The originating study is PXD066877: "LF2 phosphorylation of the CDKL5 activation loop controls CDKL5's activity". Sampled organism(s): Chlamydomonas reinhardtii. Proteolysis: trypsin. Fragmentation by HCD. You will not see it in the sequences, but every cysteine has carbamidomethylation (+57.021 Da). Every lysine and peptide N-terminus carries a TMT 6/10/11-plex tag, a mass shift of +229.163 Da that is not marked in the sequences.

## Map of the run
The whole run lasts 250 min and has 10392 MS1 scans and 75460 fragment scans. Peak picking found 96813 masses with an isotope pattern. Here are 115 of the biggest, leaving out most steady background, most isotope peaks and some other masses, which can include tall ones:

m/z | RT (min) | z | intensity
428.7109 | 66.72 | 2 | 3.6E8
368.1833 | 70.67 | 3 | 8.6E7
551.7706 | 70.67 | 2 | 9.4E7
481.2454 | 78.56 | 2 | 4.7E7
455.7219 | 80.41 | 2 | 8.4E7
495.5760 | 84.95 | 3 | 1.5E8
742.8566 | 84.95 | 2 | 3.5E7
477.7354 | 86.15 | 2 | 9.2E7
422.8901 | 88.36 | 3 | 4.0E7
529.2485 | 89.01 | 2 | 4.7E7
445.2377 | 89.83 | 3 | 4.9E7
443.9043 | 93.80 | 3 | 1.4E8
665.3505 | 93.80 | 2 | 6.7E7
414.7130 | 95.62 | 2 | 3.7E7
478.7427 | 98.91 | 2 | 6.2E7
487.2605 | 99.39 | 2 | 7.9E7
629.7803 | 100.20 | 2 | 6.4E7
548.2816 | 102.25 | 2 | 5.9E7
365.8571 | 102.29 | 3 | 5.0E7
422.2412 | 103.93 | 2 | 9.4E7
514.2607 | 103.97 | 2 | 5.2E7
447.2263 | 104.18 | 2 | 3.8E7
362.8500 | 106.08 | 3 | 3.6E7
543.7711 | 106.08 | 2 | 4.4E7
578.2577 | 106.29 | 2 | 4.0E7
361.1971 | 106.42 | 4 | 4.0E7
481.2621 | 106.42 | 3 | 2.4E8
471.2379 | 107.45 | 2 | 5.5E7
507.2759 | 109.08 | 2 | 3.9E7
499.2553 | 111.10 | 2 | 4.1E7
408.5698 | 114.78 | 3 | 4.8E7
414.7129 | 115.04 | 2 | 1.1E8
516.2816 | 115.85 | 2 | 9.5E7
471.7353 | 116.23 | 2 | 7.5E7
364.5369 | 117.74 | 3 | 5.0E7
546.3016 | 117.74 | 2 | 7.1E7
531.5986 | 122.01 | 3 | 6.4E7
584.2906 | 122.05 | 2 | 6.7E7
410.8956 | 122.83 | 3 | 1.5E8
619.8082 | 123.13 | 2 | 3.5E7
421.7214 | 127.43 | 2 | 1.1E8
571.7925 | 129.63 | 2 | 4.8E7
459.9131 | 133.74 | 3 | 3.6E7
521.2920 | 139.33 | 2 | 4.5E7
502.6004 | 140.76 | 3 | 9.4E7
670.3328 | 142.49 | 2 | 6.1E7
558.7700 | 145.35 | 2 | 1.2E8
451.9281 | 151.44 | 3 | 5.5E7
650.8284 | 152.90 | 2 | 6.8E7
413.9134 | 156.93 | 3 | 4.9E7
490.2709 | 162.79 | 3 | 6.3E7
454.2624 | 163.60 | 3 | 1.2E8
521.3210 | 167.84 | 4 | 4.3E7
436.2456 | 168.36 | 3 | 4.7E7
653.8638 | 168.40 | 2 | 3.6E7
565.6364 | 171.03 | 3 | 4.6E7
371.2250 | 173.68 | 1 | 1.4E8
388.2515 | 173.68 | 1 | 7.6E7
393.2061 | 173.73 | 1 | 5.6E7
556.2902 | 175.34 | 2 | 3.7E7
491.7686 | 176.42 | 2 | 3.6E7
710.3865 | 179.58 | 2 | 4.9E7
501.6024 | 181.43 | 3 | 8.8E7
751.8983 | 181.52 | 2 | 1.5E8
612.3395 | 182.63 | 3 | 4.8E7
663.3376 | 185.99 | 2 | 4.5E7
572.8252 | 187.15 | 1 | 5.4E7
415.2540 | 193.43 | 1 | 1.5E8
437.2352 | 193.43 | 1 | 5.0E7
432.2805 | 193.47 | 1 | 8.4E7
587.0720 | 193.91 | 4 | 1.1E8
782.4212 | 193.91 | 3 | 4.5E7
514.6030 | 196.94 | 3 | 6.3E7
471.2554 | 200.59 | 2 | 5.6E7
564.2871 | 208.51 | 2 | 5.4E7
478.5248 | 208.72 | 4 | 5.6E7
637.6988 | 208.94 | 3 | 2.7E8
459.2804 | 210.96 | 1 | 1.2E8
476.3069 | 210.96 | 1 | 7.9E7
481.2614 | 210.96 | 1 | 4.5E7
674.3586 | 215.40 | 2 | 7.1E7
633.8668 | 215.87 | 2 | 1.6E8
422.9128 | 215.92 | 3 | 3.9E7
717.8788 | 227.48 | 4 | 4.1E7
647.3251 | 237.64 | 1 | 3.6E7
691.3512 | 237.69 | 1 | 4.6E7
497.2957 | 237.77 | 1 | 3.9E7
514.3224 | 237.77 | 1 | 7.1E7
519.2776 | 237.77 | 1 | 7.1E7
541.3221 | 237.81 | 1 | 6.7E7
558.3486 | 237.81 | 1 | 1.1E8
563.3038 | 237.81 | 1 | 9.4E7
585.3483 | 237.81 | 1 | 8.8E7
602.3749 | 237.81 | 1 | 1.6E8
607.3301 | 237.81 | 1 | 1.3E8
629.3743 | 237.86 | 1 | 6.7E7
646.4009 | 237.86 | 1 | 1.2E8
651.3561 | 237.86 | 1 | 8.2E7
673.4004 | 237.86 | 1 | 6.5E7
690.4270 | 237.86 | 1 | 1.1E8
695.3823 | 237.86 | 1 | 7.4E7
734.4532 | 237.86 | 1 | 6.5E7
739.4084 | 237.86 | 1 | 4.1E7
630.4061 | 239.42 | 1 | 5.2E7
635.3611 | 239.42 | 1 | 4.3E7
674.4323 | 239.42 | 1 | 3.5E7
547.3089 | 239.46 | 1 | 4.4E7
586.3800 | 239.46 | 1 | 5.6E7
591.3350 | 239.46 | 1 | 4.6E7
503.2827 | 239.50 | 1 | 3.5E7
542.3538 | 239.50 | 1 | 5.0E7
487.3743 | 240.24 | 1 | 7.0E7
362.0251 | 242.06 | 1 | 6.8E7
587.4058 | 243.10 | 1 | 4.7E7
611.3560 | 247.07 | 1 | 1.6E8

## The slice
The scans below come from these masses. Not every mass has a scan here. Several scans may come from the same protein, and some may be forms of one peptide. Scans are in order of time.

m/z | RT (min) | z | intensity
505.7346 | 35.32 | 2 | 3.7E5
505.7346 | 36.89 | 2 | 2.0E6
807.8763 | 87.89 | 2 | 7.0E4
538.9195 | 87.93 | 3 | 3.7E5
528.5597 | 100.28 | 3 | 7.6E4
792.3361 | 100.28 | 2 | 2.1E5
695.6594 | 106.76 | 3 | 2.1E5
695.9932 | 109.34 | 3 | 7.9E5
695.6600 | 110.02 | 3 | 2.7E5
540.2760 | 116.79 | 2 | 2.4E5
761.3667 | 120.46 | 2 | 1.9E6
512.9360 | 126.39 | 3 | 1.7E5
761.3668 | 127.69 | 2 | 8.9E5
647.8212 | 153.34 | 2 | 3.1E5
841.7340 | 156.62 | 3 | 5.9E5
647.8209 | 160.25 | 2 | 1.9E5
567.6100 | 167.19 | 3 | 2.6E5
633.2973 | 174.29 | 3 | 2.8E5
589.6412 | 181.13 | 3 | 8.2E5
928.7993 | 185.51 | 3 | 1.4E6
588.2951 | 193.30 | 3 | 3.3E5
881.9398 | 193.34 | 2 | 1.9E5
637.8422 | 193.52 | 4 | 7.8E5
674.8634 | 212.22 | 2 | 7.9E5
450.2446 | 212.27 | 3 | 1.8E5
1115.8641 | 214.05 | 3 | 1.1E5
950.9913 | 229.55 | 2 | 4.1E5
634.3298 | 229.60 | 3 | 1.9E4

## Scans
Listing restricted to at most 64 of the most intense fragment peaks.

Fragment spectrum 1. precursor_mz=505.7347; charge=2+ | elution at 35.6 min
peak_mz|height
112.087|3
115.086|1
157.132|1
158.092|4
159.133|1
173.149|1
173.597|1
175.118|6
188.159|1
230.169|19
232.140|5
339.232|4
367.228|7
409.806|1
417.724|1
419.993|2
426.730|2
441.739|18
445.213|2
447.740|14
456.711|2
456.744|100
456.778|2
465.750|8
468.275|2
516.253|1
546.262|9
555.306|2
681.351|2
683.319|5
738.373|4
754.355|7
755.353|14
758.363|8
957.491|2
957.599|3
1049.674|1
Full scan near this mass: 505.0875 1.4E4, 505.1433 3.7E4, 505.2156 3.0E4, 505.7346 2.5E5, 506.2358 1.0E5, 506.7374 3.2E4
Assignment: HTSGS(+79.97)GR
ID confidence: good, 90%
Not ruled out: HTS(+79.97)GSGR - speculative, 10%
The site of the modification is ambiguous.
Ions assigned (first sequence): 112.087 [Imm-R-NH3], 158.092 [y1-NH3], 175.118 [y1], 230.169 [tag ion], 232.140 [y2], 339.232 [a1], 367.228 [b1], 445.213 [y5-H3PO4], 456.744 [parent-H3PO4 2+], 468.275 [b2], 546.262 [y6-H3PO4], 555.306 [b3], 681.351 [b5-H3PO4], 738.373 [b6-H3PO4]

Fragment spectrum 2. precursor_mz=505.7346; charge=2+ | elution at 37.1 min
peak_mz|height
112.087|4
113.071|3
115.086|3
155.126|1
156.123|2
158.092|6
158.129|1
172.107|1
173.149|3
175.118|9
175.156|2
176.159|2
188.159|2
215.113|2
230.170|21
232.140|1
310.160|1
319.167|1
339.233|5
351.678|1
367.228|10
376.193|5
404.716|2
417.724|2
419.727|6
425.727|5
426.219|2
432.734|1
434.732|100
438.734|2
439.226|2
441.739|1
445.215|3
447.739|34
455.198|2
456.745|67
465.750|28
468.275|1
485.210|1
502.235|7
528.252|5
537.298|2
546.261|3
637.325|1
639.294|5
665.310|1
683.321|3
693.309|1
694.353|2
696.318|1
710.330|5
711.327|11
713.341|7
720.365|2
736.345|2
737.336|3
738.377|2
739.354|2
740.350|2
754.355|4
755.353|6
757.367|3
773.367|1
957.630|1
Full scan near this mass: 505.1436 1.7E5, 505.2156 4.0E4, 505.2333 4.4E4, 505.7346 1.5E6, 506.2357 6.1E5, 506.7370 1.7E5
The same precursor as scan 1, but 2 min later. A modification may sit on another residue here, which would move the fragments between the two sites. Shared peaks include that scan's b1, b2, y1 and y2.
Assignment: HTS(+79.97)GSGR
ID confidence: firm, 98%
Ions assigned: 112.087 [Imm-R-NH3], 158.092 [y1-NH3], 175.118 [y1], 215.113 [y2-NH3], 230.170 [tag ion], 232.140 [y2], 339.233 [a1], 367.228 [b1], 376.193 [y4], 445.215 [y5-H3PO4], 456.745 [parent-H3PO4 2+], 468.275 [b2], 537.298 [b3-H3PO4], 546.261 [y6-H3PO4], 738.377 [b6-H3PO4]

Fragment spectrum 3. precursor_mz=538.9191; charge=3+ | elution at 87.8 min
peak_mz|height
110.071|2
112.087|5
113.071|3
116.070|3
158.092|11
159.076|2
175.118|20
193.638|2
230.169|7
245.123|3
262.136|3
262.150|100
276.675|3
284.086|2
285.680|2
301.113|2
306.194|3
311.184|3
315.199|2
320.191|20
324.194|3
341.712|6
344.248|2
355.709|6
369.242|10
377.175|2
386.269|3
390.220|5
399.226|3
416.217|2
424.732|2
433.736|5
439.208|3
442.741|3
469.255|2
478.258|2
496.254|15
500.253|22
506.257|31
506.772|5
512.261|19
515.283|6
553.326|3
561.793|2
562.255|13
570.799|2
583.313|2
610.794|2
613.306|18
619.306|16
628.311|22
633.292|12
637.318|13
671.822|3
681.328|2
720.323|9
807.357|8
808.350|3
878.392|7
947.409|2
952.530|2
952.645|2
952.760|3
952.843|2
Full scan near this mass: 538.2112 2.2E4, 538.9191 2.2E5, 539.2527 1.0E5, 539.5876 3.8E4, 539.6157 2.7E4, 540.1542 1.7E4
Assignment: RPSS(+79.97)ASSAGQDSR
ID confidence: good, 85%
Not ruled out: RPS(+79.97)SASSAGQDSR - speculative, 15%
The site of the modification is ambiguous.
Ions assigned (first sequence): 112.087 [Imm-R-NH3], 158.092 [y1-NH3], 159.076 [AS internal], 175.118 [y1], 193.638 [b1 2+], 230.169 [tag ion], 245.123 [y2-NH3], 262.150 [y2], 276.675 [b3-H2O 2+], 285.680 [b3 2+], 301.113 [GQD internal], 320.191 [b4-H3PO4 2+], 355.709 [b5-H3PO4 2+], 377.175 [y3], 386.269 [b1], 399.226 [b6-H3PO4 2+], 439.208 [b6-H2O 2+], 442.741 [b7-H3PO4 2+], 478.258 [b8-H3PO4 2+], 506.257 [parent-H3PO4 3+], 506.772 [b9-H3PO4 2+], 553.326 [b3-NH3], 562.255 [y5], 570.799 [b10-H3PO4 2+], 628.311 [b11-H3PO4 2+], 633.292 [y6], 671.822 [b12-H3PO4 2+], 720.323 [y7], 807.357 [y8], 878.392 [y9], 947.409 [y10-H3PO4]

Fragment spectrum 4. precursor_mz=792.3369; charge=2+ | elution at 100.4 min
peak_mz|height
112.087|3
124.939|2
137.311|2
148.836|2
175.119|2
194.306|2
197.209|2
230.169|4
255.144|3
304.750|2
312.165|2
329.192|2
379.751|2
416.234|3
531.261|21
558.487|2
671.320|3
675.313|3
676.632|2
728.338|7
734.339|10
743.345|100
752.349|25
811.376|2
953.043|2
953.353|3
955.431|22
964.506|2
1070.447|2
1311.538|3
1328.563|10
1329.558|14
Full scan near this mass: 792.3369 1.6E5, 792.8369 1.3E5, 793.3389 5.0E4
Assignment: GEDGSAS(+79.97)GGGGGGGPR
ID confidence: good, 85%
Not ruled out: none of these - speculative, 15%
Ions assigned: 112.087 [Imm-R-NH3], 175.119 [y1], 230.169 [tag ion], 255.144 [y2-NH3], 312.165 [y3-NH3], 329.192 [y3], 416.234 [b2], 531.261 [b3], 671.320 [y9], 675.313 [b5], 728.338 [b6-H2O], 743.345 [parent-H3PO4 2+], 811.376 [y11-H3PO4], 955.431 [y13-H3PO4]

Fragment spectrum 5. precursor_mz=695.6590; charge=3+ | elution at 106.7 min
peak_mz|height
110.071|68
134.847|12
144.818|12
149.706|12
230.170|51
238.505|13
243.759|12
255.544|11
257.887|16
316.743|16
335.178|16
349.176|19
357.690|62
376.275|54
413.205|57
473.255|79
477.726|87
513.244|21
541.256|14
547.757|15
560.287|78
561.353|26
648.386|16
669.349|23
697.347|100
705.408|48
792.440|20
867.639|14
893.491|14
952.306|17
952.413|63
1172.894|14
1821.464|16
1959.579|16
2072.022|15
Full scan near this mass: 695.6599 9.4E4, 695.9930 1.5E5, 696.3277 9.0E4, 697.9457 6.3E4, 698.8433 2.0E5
Assignment: QDSHQEAS(+79.97)TSGSGQK
ID confidence: firm, 98%
Ions assigned: 110.071 [Imm-H], 230.170 [tag ion], 349.176 [b4 2+], 376.275 [y1], 413.205 [b5 2+], 473.255 [b2], 477.726 [b6 2+], 513.244 [b7 2+], 547.757 [b8-H3PO4 2+], 560.287 [b3], 561.353 [y3], 648.386 [y4], 669.349 [a4], 697.347 [b4], 705.408 [y5], 792.440 [y6], 893.491 [y7]

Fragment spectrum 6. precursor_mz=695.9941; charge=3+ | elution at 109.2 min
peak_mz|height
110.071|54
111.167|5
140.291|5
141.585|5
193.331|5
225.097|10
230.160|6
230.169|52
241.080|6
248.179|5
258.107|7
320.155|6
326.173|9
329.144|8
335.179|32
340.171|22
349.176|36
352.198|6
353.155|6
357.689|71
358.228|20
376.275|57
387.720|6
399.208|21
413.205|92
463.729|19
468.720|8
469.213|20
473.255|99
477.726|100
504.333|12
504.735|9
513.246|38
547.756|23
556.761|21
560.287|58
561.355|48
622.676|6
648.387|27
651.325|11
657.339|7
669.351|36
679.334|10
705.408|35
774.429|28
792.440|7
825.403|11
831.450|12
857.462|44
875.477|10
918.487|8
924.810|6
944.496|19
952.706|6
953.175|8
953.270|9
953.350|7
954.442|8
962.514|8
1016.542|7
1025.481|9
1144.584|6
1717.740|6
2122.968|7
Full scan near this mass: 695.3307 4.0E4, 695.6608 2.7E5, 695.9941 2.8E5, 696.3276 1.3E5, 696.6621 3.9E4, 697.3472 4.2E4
Assignment: QDSHQEASTS(+79.97)GSGQK via the M+1 peak
ID confidence: tentative, 40%
Not ruled out: QDSHQEAST(+79.97)SGSGQK via the M+1 peak - speculative, 35%; QDSHQEAS(+79.97)TSGSGQK via the M+1 peak - speculative, 20%
The site of the modification is ambiguous.
Ions assigned (first sequence): 110.071 [Imm-H], 225.097 [SH internal], 230.169 [tag ion], 258.107 [QE internal], 329.144 [QEA internal], 340.171 [b4-H2O 2+], 349.176 [b4 2+], 353.155 [SHQ internal], 358.228 [b1], 376.275 [y1], 387.720 [y6-H3PO4 2+], 413.205 [b5 2+], 468.720 [b6-H2O 2+], 469.213 [b6-NH3 2+], 473.255 [b2], 477.726 [b6 2+], 504.333 [y2], 504.735 [b7-NH3 2+], 513.246 [b7 2+], 547.756 [b8-H2O 2+], 556.761 [b8 2+], 560.287 [b3], 561.355 [y3], 648.387 [y4], 679.334 [b4-H2O], 705.408 [y5], 774.429 [y6-H3PO4], 825.403 [b5], 875.477 [y7-H3PO4], 954.442 [b6], 962.514 [y8-H3PO4], 1025.481 [b7]

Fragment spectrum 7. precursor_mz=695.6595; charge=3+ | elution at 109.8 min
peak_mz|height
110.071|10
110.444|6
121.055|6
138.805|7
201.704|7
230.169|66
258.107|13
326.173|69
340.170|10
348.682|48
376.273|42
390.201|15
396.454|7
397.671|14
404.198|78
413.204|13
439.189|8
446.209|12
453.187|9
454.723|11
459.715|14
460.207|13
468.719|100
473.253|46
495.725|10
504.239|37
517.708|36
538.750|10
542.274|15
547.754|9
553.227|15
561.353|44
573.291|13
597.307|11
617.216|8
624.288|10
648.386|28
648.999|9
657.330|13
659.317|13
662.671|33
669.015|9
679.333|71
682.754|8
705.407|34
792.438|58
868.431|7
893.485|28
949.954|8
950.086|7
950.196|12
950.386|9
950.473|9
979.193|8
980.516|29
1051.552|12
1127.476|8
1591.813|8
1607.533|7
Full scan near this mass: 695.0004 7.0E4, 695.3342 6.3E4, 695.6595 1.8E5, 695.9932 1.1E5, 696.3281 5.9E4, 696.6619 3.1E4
The same precursor as scan 5, but 3 min later. A modification may sit on another residue here, which would move the fragments between the two sites. Shared peaks include that scan's b2, y1, y3, y4, y5, y6 and y7.
Assignment: QDS(+79.97)HQEASTSGSGQK
ID confidence: firm, 99%
Ions assigned: 110.071 [Imm-H], 230.169 [tag ion], 258.107 [QE internal], 340.170 [b4-H3PO4 2+], 376.273 [y1], 404.198 [b5-H3PO4 2+], 453.187 [b5 2+], 468.719 [b6-H3PO4 2+], 473.253 [b2], 504.239 [b7-H3PO4 2+], 517.708 [b6 2+], 542.274 [b3-H3PO4], 547.754 [b8-H3PO4 2+], 553.227 [b7 2+], 561.353 [y3], 648.386 [y4], 679.333 [b4-H3PO4], 705.407 [y5], 792.438 [y6], 893.485 [y7], 980.516 [y8], 1051.552 [y9]

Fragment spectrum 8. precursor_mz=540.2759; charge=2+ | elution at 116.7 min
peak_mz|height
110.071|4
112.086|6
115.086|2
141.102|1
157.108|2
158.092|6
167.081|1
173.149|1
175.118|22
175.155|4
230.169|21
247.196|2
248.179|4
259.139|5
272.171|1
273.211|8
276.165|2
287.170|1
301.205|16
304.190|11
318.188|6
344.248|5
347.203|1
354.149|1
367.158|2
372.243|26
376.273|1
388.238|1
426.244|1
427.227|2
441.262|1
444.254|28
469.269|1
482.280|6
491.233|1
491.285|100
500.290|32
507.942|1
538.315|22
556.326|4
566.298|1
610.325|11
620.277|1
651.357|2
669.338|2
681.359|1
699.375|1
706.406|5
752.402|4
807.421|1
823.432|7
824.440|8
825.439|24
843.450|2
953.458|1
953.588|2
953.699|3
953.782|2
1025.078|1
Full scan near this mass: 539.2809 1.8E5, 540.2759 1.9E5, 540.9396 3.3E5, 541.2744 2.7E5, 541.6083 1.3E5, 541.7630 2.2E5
Assignment: AAPS(+79.97)PATR
ID confidence: good, 95%
Ions assigned: 112.086 [Imm-R-NH3], 157.108 [y1-H2O], 158.092 [y1-NH3], 175.118 [y1], 230.169 [tag ion], 259.139 [y2-NH3], 273.211 [a1], 276.165 [y2], 301.205 [b1], 344.248 [a2], 347.203 [y3], 372.243 [b2], 426.244 [y4-H2O], 427.227 [y4-NH3], 444.254 [y4], 491.285 [parent-H3PO4 2+], 538.315 [b4-H3PO4], 610.325 [y6-H3PO4], 681.359 [y7-H3PO4], 706.406 [b6-H3PO4]

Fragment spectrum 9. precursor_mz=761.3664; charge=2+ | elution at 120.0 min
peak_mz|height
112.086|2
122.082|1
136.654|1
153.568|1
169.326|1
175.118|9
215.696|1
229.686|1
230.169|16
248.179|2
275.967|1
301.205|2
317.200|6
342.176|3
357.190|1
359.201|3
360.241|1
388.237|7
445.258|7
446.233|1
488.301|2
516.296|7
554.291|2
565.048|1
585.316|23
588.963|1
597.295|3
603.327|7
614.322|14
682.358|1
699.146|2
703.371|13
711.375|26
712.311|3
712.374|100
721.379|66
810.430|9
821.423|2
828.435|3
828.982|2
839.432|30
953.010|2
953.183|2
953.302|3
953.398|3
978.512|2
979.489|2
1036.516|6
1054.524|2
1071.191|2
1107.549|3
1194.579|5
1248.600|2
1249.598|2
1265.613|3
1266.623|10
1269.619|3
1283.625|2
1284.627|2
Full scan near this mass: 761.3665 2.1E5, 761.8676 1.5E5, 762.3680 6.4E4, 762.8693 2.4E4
Assignment: SAGAS(+79.97)PQPASPSR
ID confidence: firm, 99%
Ions assigned: 112.086 [Imm-R-NH3], 175.118 [y1], 230.169 [tag ion], 317.200 [b1], 342.176 [y3-NH3], 359.201 [y3], 360.241 [a2], 388.237 [b2], 445.258 [b3], 446.233 [y4], 488.301 [a4], 516.296 [b4], 585.316 [b5-H3PO4], 597.295 [y6-NH3], 614.322 [y6], 712.374 [parent-H3PO4 2+], 810.430 [b7-H3PO4], 821.423 [y8-H2O], 839.432 [y8], 978.512 [b9-H3PO4], 979.489 [y10-H3PO4], 1036.516 [y11-H3PO4], 1107.549 [y12-H3PO4]

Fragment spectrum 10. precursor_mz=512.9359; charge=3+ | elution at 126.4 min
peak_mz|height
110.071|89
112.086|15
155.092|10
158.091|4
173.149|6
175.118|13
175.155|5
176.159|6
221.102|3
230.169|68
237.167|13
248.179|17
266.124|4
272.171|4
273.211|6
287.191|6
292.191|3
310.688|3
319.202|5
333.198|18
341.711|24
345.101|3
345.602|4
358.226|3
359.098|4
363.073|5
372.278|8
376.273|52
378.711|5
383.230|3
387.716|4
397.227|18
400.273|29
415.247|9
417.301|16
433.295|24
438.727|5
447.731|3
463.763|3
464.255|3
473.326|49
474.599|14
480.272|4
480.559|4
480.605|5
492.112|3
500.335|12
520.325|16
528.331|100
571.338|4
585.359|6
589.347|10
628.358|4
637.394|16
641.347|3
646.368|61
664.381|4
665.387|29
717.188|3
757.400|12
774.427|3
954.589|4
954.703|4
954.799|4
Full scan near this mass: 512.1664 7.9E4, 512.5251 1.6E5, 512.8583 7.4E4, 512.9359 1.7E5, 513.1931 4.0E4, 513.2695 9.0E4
Assignment: GLQHQGS(+79.97)SGK
ID confidence: firm, 98%
Ions assigned: 110.071 [Imm-H], 230.169 [tag ion], 266.124 [QH internal], 287.191 [b1], 333.198 [b4 2+], 372.278 [a2], 376.273 [y1], 387.716 [y6-H3PO4 2+], 397.227 [b5 2+], 400.273 [b2], 433.295 [y2], 480.272 [parent-H3PO4 3+], 480.605 [parent-H3PO4 3+ isotope], 500.335 [a3], 520.325 [y3], 528.331 [b3], 589.347 [y4-H3PO4], 637.394 [a4], 646.368 [y5-H3PO4], 665.387 [b4], 774.427 [y6-H3PO4]

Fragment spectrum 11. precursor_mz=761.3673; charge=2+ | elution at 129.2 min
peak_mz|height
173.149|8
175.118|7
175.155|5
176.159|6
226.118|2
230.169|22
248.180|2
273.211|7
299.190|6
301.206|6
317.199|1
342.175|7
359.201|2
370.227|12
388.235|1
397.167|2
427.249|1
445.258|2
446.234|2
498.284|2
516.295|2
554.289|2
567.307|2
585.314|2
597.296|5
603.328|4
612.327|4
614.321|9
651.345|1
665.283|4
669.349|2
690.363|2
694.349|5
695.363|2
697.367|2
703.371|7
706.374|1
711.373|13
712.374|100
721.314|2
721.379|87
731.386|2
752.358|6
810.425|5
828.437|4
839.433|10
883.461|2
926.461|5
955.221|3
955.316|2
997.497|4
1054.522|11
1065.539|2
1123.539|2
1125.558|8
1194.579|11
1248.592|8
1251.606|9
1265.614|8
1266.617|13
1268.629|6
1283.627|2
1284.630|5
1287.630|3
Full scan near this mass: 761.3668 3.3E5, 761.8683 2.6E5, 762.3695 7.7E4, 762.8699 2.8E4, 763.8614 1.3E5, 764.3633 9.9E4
Same precursor as scan 9, but 9 min later. A modification may sit on another residue here, which would move the fragments between the two sites. Recurring here: scan 9's y1, y3, y4, y6 and y8.
Assignment: S(+79.97)AGASPQPASPSR
ID confidence: firm, 98%
Ions assigned: 175.118 [y1], 226.118 [PQ internal], 230.169 [tag ion], 342.175 [y3-NH3], 359.201 [y3], 370.227 [b2-H3PO4], 397.167 [b1], 427.249 [b3-H3PO4], 446.234 [y4], 498.284 [b4-H3PO4], 585.314 [b5-H3PO4], 597.296 [y6-NH3], 614.321 [y6], 665.283 [b5-H2O], 712.374 [parent-H3PO4 2+], 752.358 [parent-H2O 2+], 810.425 [b7-H3PO4], 839.433 [y8], 926.461 [y9], 997.497 [y10], 1054.522 [y11], 1065.539 [b10-H3PO4], 1125.558 [y12]

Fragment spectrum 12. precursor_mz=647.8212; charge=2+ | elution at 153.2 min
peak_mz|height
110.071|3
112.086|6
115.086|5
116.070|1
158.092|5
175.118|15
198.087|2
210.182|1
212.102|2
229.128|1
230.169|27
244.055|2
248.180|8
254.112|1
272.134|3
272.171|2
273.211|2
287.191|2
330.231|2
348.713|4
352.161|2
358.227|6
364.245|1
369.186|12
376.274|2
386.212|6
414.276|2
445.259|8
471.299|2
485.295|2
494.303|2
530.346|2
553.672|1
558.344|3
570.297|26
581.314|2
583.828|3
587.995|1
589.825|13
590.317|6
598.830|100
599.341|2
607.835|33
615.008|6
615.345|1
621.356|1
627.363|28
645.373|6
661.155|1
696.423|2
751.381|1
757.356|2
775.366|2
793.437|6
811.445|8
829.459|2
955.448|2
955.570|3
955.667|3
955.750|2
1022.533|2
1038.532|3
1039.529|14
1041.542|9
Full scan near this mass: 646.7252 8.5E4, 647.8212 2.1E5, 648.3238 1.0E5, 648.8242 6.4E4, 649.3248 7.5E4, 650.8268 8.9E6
Assignment: GASLS(+79.97)PSPNR
ID confidence: good, 85%
Not ruled out: GASLSPS(+79.97)PNR - speculative, 15%
The site of the modification is ambiguous.
Ions assigned (first sequence): 112.086 [Imm-R-NH3], 158.092 [y1-NH3], 175.118 [y1], 212.102 [PN internal], 230.169 [tag ion], 272.134 [y2-NH3], 287.191 [b1], 330.231 [a2], 358.227 [b2], 369.186 [y3-NH3], 386.212 [y3], 445.259 [b3], 530.346 [a4], 558.344 [b4], 570.297 [y5], 598.830 [parent-H3PO4 2+], 627.363 [b5-H3PO4], 811.445 [b7-H3PO4]

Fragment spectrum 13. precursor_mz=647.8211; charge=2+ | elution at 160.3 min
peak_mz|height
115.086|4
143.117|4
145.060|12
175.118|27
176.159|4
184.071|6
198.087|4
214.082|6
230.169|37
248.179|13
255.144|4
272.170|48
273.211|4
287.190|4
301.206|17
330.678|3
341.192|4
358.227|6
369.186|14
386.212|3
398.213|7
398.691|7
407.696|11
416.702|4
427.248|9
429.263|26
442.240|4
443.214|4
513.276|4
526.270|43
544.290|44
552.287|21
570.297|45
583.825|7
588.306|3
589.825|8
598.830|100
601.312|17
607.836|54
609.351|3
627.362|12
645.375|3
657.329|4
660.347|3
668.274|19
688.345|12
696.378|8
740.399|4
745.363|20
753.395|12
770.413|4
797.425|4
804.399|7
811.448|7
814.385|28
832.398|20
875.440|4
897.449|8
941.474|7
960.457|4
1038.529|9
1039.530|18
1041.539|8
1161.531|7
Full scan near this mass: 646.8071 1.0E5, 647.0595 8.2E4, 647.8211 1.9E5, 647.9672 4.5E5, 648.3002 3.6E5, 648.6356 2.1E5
The same precursor as scan 12, but 7 min later. A modification may sit on another residue here, which would move the fragments between the two sites. Shared peaks include scan 12's b1, b2, y1, y3 and y5.
Assignment: GAS(+79.97)LSPSPNR
ID confidence: good, 95%
Ions assigned: 175.118 [y1], 230.169 [tag ion], 287.190 [b1], 358.227 [b2], 369.186 [y3-NH3], 386.212 [y3], 427.248 [b3-H3PO4], 552.287 [y5-H2O], 570.297 [y5], 598.830 [parent-H3PO4 2+], 627.362 [b5-H3PO4], 657.329 [y6], 770.413 [y7], 811.448 [b7-H3PO4]

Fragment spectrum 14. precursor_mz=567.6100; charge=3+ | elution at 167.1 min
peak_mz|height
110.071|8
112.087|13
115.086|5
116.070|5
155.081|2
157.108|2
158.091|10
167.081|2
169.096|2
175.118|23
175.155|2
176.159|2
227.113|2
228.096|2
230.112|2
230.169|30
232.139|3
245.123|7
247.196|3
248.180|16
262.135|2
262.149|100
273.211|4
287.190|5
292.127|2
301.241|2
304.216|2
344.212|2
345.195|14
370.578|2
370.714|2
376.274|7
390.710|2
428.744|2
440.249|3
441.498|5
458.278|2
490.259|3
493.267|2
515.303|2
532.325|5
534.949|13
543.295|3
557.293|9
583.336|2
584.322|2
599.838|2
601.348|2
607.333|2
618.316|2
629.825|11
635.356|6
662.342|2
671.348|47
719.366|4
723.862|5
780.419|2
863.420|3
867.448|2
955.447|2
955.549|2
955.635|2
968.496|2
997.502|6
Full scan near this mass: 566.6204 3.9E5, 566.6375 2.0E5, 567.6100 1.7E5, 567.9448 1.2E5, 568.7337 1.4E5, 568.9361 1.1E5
Assignment: DLGS(+79.97)RGSTQLDSR
ID confidence: firm, 98%
Ions assigned: 112.087 [Imm-R-NH3], 157.108 [y1-H2O], 158.091 [y1-NH3], 175.118 [y1], 230.112 [TQ internal], 230.169 [tag ion], 245.123 [y2-NH3], 262.149 [y2], 345.195 [b1], 370.714 [b5-H3PO4 2+], 458.278 [b2], 490.259 [y4], 493.267 [b8-H3PO4 2+], 515.303 [b3], 534.949 [parent-H3PO4 3+], 557.293 [b9-H3PO4 2+], 584.322 [b4-H3PO4], 618.316 [y5], 629.825 [y12-H3PO4 2+], 671.348 [b11-H3PO4 2+], 719.366 [y6], 863.420 [y8]

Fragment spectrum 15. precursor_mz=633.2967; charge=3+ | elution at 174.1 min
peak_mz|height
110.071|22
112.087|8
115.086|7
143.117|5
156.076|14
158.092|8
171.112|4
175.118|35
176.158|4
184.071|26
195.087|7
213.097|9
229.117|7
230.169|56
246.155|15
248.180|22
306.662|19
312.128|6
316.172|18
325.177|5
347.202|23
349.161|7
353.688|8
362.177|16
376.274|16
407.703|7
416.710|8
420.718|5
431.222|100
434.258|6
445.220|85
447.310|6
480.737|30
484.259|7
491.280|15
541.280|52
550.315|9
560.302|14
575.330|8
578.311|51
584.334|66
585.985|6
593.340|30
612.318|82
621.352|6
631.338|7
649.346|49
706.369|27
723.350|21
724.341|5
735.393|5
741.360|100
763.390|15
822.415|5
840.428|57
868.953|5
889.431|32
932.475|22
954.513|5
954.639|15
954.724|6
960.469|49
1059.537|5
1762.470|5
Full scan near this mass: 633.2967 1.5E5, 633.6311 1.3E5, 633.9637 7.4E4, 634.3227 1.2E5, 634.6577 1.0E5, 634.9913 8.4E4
Assignment: GFGSAGGS(+79.97)GAVEAGHTAR
ID confidence: firm, 99%
Ions assigned: 110.071 [Imm-H], 112.087 [Imm-R-NH3], 143.117 [AV-CO internal], 158.092 [y1-NH3], 171.112 [AV internal], 175.118 [y1], 195.087 [GH internal], 229.117 [VE internal], 230.169 [tag ion], 246.155 [y2], 306.662 [y6 2+], 347.202 [y3], 362.177 [y7-H2O 2+], 420.718 [y8 2+], 434.258 [b2], 484.259 [y4], 491.280 [b3], 541.280 [y5], 550.315 [a4], 560.302 [b4-H2O], 578.311 [b4], 612.318 [y6], 621.352 [a5], 631.338 [b5-H2O], 649.346 [b5], 706.369 [b6], 723.350 [y7-H2O], 735.393 [a7], 741.360 [y7], 763.390 [b7], 822.415 [y8-H2O], 840.428 [y8], 889.431 [b9-H3PO4], 960.469 [b10-H3PO4], 1059.537 [b11-H3PO4]

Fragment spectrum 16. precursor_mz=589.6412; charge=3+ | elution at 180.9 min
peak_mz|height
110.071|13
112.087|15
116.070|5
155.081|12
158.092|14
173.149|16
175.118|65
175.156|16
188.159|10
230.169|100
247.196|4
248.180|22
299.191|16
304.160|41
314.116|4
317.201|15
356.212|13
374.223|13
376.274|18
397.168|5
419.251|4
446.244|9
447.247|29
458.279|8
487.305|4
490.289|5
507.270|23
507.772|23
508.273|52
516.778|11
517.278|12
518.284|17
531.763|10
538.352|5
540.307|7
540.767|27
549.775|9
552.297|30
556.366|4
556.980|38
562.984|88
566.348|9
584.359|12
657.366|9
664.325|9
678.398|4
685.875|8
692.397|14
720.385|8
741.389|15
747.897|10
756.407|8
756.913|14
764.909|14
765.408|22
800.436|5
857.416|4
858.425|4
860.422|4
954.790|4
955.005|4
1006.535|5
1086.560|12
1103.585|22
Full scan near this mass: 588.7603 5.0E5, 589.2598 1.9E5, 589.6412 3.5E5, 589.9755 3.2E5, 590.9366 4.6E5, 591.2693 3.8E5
Assignment: S(+79.97)GPLPSEKEER
ID confidence: firm, 99%
Ions assigned: 112.087 [Imm-R-NH3], 158.092 [y1-NH3], 175.118 [y1], 230.169 [tag ion], 304.160 [y2], 356.212 [b2-H3PO4], 397.168 [b1], 552.297 [y7 2+], 556.980 [parent-H3PO4 3+], 566.348 [b4-H3PO4], 657.366 [y9 2+], 664.325 [b4], 685.875 [y10 2+], 800.436 [PSEKE internal], 1006.535 [y6], 1086.560 [y7-NH3], 1103.585 [y7]

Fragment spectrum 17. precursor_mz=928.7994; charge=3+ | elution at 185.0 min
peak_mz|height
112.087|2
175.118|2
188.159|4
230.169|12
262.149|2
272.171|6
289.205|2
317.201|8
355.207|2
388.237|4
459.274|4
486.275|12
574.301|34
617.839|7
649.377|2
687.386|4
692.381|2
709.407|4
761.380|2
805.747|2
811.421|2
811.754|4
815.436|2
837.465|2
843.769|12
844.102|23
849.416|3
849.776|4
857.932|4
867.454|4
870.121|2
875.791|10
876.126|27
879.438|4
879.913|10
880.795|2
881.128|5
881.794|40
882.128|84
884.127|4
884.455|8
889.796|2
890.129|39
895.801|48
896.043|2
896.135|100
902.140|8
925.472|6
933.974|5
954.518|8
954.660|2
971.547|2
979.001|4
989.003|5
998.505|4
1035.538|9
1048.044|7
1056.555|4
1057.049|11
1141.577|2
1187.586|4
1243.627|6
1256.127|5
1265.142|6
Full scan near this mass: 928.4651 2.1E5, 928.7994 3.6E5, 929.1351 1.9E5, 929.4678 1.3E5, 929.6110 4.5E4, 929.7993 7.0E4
Assignment: none found

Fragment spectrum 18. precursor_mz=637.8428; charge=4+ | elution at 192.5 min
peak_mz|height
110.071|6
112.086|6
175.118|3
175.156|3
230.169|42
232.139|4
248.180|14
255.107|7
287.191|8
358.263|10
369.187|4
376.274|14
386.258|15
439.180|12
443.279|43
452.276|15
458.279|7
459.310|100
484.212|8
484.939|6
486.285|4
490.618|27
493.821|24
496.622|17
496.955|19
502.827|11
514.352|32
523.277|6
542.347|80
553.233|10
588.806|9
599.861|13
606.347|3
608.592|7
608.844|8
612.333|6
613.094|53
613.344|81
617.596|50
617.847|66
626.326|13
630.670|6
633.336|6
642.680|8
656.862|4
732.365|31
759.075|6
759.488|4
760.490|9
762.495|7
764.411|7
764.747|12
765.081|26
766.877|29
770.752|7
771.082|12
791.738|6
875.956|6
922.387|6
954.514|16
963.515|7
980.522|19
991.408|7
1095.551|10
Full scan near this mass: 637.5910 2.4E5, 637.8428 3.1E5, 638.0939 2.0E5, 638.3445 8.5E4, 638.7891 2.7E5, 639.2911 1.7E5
Assignment: no peptide assigned

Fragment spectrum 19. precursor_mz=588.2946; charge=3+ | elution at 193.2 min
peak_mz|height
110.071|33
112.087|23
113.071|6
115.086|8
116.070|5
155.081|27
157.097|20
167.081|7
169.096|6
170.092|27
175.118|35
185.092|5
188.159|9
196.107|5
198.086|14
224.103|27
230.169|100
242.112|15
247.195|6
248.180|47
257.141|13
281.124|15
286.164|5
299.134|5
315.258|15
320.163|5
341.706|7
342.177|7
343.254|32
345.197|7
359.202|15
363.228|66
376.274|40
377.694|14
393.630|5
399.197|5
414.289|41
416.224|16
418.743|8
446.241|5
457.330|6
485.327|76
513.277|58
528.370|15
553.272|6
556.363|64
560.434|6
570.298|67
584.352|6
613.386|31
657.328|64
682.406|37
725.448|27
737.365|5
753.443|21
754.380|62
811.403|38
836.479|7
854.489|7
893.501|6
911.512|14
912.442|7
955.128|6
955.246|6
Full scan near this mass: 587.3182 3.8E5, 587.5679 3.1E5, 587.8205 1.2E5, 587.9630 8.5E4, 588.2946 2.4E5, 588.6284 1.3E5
Assignment: LAAAGS(+79.97)ATGPSGPGPSR
ID confidence: firm, 98%
Ions assigned: 112.087 [Imm-R-NH3], 155.081 [GP internal], 157.097 [PS-CO internal], 167.081 [PS-H2O internal], 175.118 [y1], 185.092 [PS internal], 224.103 [GPS-H2O internal], 230.169 [tag ion], 242.112 [GPS internal], 257.141 [y5 2+], 299.134 [GPSG internal], 315.258 [a1], 320.163 [y7-H2O 2+], 342.177 [y3-NH3], 343.254 [b1], 359.202 [y3], 377.694 [y8 2+], 399.197 [y4-NH3], 414.289 [b2], 416.224 [y4], 457.330 [a3], 485.327 [b3], 513.277 [y5], 528.370 [a4], 553.272 [y6-NH3], 556.363 [b4], 570.298 [y6], 613.386 [b5], 657.328 [y7], 682.406 [b6-H3PO4], 753.443 [b7-H3PO4], 754.380 [y8], 811.403 [y9], 854.489 [b8-H3PO4], 911.512 [b9-H3PO4], 912.442 [y10]

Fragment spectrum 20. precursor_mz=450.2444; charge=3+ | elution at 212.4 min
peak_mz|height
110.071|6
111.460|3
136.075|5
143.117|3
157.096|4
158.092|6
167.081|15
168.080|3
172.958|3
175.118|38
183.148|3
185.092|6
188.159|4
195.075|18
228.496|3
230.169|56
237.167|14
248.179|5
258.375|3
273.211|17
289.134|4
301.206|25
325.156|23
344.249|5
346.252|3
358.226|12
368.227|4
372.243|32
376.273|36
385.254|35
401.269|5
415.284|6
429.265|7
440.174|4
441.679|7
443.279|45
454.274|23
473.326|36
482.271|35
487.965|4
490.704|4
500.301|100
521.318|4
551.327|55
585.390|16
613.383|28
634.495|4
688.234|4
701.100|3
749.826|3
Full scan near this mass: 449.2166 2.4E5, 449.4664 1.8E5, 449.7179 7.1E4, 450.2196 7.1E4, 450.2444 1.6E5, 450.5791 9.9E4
Assignment: AAAGLSPS(+79.97)PIR
ID confidence: firm, 99%
Ions assigned: 157.096 [SP-CO internal], 158.092 [y1-NH3], 167.081 [SP-H2O internal], 175.118 [y1], 185.092 [SP internal], 230.169 [tag ion], 273.211 [a1], 301.206 [b1], 325.156 [y5 2+], 344.249 [a2], 368.227 [y3-NH3], 372.243 [b2], 385.254 [y3], 415.284 [a3], 443.279 [b3], 454.274 [y4-H3PO4], 500.301 [b4], 551.327 [y5-H3PO4], 585.390 [a5], 613.383 [b5]

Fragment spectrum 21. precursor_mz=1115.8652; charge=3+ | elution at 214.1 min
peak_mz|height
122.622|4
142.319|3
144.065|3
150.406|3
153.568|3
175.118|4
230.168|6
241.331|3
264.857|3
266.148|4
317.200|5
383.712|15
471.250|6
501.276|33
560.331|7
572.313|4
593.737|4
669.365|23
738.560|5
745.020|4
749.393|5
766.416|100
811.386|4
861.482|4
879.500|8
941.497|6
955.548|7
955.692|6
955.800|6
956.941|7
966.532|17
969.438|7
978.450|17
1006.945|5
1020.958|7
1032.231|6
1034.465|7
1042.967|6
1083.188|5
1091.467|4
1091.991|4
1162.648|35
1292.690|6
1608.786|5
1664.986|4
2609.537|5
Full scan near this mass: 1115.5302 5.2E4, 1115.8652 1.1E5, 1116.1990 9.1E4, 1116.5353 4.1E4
Assignment: SSRPNTS(+79.97)GGGAAEQQGSGDEPVSLPPAPGATR via the M+1 peak
ID confidence: tentative, 50%
Not ruled out: SSRPNT(+79.97)SGGGAAEQQGSGDEPVSLPPAPGATR via the M+1 peak - speculative, 20%; SSRPNTSGGGAAEQQGS(+79.97)GDEPVSLPPAPGATR via the M+1 peak - speculative, 15%
The site of the modification is ambiguous.
Ions assigned (first sequence): 175.118 [y1], 230.168 [tag ion], 266.148 [PPA internal], 317.200 [b1], 383.712 [y8 2+], 471.250 [b7-H3PO4 2+], 501.276 [y5], 560.331 [b3], 572.313 [y6], 669.365 [y7], 749.393 [y8-NH3], 766.416 [y8], 861.482 [y9-H2O], 879.500 [y9], 941.497 [b7-H3PO4], 966.532 [y10], 978.450 [b19-H3PO4 2+], 1042.967 [b20-H3PO4 2+], 1162.648 [y12]

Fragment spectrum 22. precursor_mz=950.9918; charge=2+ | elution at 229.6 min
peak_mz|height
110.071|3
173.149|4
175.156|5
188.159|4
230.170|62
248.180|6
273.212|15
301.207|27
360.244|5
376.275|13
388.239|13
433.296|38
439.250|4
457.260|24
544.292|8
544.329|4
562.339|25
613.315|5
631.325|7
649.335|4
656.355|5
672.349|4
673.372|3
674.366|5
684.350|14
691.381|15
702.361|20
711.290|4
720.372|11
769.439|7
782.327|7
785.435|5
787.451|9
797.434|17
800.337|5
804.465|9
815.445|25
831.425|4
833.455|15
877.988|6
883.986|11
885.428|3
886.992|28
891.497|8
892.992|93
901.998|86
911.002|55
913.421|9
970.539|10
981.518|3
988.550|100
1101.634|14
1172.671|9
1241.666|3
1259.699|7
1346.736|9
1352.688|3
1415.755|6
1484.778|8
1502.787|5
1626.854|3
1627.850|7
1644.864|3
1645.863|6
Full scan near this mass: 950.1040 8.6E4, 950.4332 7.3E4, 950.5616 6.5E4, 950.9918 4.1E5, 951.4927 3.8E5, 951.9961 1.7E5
Assignment: ASS(+79.97)SSALPSLEEGK
ID confidence: good, 95%
Ions assigned: 230.170 [tag ion], 273.212 [a1], 301.207 [b1], 360.244 [a2], 376.275 [y1], 388.239 [b2], 433.296 [y2], 457.260 [b3-H3PO4], 544.292 [b4-H3PO4], 544.329 [y3-H2O], 562.339 [y3], 631.325 [b5-H3PO4], 673.372 [y4-H2O], 691.381 [y4], 702.361 [b6-H3PO4], 711.290 [b5-H2O], 782.327 [b6-H2O], 800.337 [b6], 804.465 [y5], 815.445 [b7-H3PO4], 885.428 [a7], 891.497 [y6], 901.998 [parent-H3PO4 2+], 913.421 [b7], 970.539 [y7-H2O], 988.550 [y7], 1101.634 [y8], 1172.671 [y9], 1241.666 [b11-H3PO4], 1259.699 [y10], 1346.736 [y11], 1415.755 [y12-H3PO4], 1502.787 [y13-H3PO4]

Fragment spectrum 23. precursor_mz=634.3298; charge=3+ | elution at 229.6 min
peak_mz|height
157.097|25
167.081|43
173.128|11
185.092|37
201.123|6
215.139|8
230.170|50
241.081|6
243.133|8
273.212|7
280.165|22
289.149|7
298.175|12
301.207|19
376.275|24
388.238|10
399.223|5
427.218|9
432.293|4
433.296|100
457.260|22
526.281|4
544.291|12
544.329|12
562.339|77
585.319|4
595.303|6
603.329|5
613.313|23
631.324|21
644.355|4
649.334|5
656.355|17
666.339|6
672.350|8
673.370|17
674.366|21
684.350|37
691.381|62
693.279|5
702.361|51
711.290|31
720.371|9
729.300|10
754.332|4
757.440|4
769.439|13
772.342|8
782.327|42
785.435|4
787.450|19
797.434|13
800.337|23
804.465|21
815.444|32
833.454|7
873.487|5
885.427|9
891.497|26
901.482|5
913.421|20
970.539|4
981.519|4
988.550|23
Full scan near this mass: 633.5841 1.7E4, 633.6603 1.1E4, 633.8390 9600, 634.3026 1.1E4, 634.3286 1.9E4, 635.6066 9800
Same neutral mass as scan 22, at another charge and at about the same time. Shared peaks include scan 22's b7, y1, y2, y3, y4, y5, y6 and y7.
Assignment: ASS(+79.97)SSALPSLEEGK
ID confidence: good, 85%
Not ruled out: ASSS(+79.97)SALPSLEEGK - speculative, 10%
The site of the modification is ambiguous.
Ions assigned (first sequence): 157.097 [PS-CO internal], 167.081 [PS-H2O internal], 173.128 [SL-CO internal], 185.092 [PS internal], 201.123 [SL internal], 215.139 [LE-CO internal], 230.170 [tag ion], 243.133 [LE internal], 273.212 [a1], 280.165 [LPS-H2O internal], 298.175 [LPS internal], 301.207 [b1], 376.275 [y1], 388.238 [b2], 427.218 [PSLE internal], 433.296 [y2], 457.260 [b3-H3PO4], 544.291 [b4-H3PO4], 544.329 [y3-H2O], 562.339 [y3], 631.324 [b5-H3PO4], 673.370 [y4-H2O], 691.381 [y4], 702.361 [b6-H3PO4], 711.290 [b5-H2O], 729.300 [b5], 772.342 [a6], 782.327 [b6-H2O], 800.337 [b6], 804.465 [y5], 815.444 [b7-H3PO4], 873.487 [y6-H2O], 885.427 [a7], 891.497 [y6], 913.421 [b7], 970.539 [y7-H2O], 988.550 [y7]

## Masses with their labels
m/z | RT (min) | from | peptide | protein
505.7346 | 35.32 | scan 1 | HTSGS(+79.97)GR (site uncertain) | Flagellar associated protein (A0A2K3DN67)
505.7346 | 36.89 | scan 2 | HTS(+79.97)GSGR | Flagellar associated protein (A0A2K3DN67)
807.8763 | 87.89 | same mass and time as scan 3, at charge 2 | RPSS(+79.97)ASSAGQDSR (site uncertain) | Polycystin cation channel PKD1/PKD2 domain-containing protein (A0A2K3D706)
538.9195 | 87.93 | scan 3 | RPSS(+79.97)ASSAGQDSR (site uncertain) | Polycystin cation channel PKD1/PKD2 domain-containing protein (A0A2K3D706)
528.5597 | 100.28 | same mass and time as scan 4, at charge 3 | GEDGSAS(+79.97)GGGGGGGPR | Polycystin cation channel PKD1/PKD2 domain-containing protein (A0A2K3D706)
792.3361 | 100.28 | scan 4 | GEDGSAS(+79.97)GGGGGGGPR | Polycystin cation channel PKD1/PKD2 domain-containing protein (A0A2K3D706)
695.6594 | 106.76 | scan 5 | QDSHQEAS(+79.97)TSGSGQK | Uncharacterized protein (A8IRJ4)
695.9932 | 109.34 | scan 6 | QDSHQEASTS(+79.97)GSGQK via the M+1 peak (site uncertain) | Uncharacterized protein (A8IRJ4)
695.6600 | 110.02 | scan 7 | QDS(+79.97)HQEASTSGSGQK | Uncharacterized protein (A8IRJ4)
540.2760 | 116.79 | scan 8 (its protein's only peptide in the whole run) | AAPS(+79.97)PATR | Uncharacterized protein (A0A2K3DLH4) (rests on one peptide)
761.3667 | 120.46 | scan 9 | SAGAS(+79.97)PQPASPSR | Uncharacterized protein (A8IRJ4)
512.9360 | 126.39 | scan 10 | GLQHQGS(+79.97)SGK | Uncharacterized protein (A0A2K3DRA4)
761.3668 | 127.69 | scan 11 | S(+79.97)AGASPQPASPSR | Uncharacterized protein (A8IRJ4)
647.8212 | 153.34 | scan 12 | GASLS(+79.97)PSPNR (site uncertain) | Flagellar associated protein (A0A2K3DN67)
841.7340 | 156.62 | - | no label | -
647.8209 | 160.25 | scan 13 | GAS(+79.97)LSPSPNR | Flagellar associated protein (A0A2K3DN67)
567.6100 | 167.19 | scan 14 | DLGS(+79.97)RGSTQLDSR | Uncharacterized protein (A8IRJ4)
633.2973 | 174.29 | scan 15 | GFGSAGGS(+79.97)GAVEAGHTAR | Polycystin cation channel PKD1/PKD2 domain-containing protein (A0A2K3D706)
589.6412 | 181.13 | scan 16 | S(+79.97)GPLPSEKEER | Uncharacterized protein (A8IRJ4)
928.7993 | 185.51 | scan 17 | no label | -
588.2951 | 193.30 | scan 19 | LAAAGS(+79.97)ATGPSGPGPSR | Uncharacterized protein (A0A2K3DRA4)
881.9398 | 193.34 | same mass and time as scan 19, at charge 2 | LAAAGS(+79.97)ATGPSGPGPSR | Uncharacterized protein (A0A2K3DRA4)
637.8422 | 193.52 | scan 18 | no label | -
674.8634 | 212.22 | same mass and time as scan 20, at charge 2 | AAAGLSPS(+79.97)PIR | Polycystin cation channel PKD1/PKD2 domain-containing protein (A0A2K3D706)
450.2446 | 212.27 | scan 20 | AAAGLSPS(+79.97)PIR | Polycystin cation channel PKD1/PKD2 domain-containing protein (A0A2K3D706)
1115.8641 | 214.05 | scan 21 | SSRPNTS(+79.97)GGGAAEQQGSGDEPVSLPPAPGATR via the M+1 peak (site uncertain) | Uncharacterized protein (A8IRJ4)
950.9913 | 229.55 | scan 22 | ASS(+79.97)SSALPSLEEGK | Uncharacterized protein (A8IRJ4)
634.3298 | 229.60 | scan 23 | ASS(+79.97)SSALPSLEEGK (site uncertain) | Uncharacterized protein (A8IRJ4)

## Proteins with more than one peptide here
- Scans 1, 2, 12 and 13: 2 peptides of Flagellar associated protein (CHLRE_06g268650v5, A0A2K3DN67). These scans cover residues 303-319 of its 401 residues.
- Scans 3, 4, 15 and 20: 4 peptides of Polycystin cation channel PKD1/PKD2 domain-containing protein (CHLRE_12g539650v5, A0A2K3D706). These scans cover residues 3170-3187, 3495-3507, 3735-3745 and 3909-3924 of its 4828 residues.
- Scans 5, 6, 7, 9, 11, 14, 16, 21, 22 and 23: 6 peptides of Uncharacterized protein (CHLRE_03g185150v5, A8IRJ4). These scans cover residues 64-109, 111-138, 162-174 and 331-341 of its 344 residues.
- Scans 10 and 19: 2 peptides of Uncharacterized protein (CHLRE_06g305400v5, A0A2K3DRA4). These scans cover residues 128-144 and 564-573 of its 730 residues.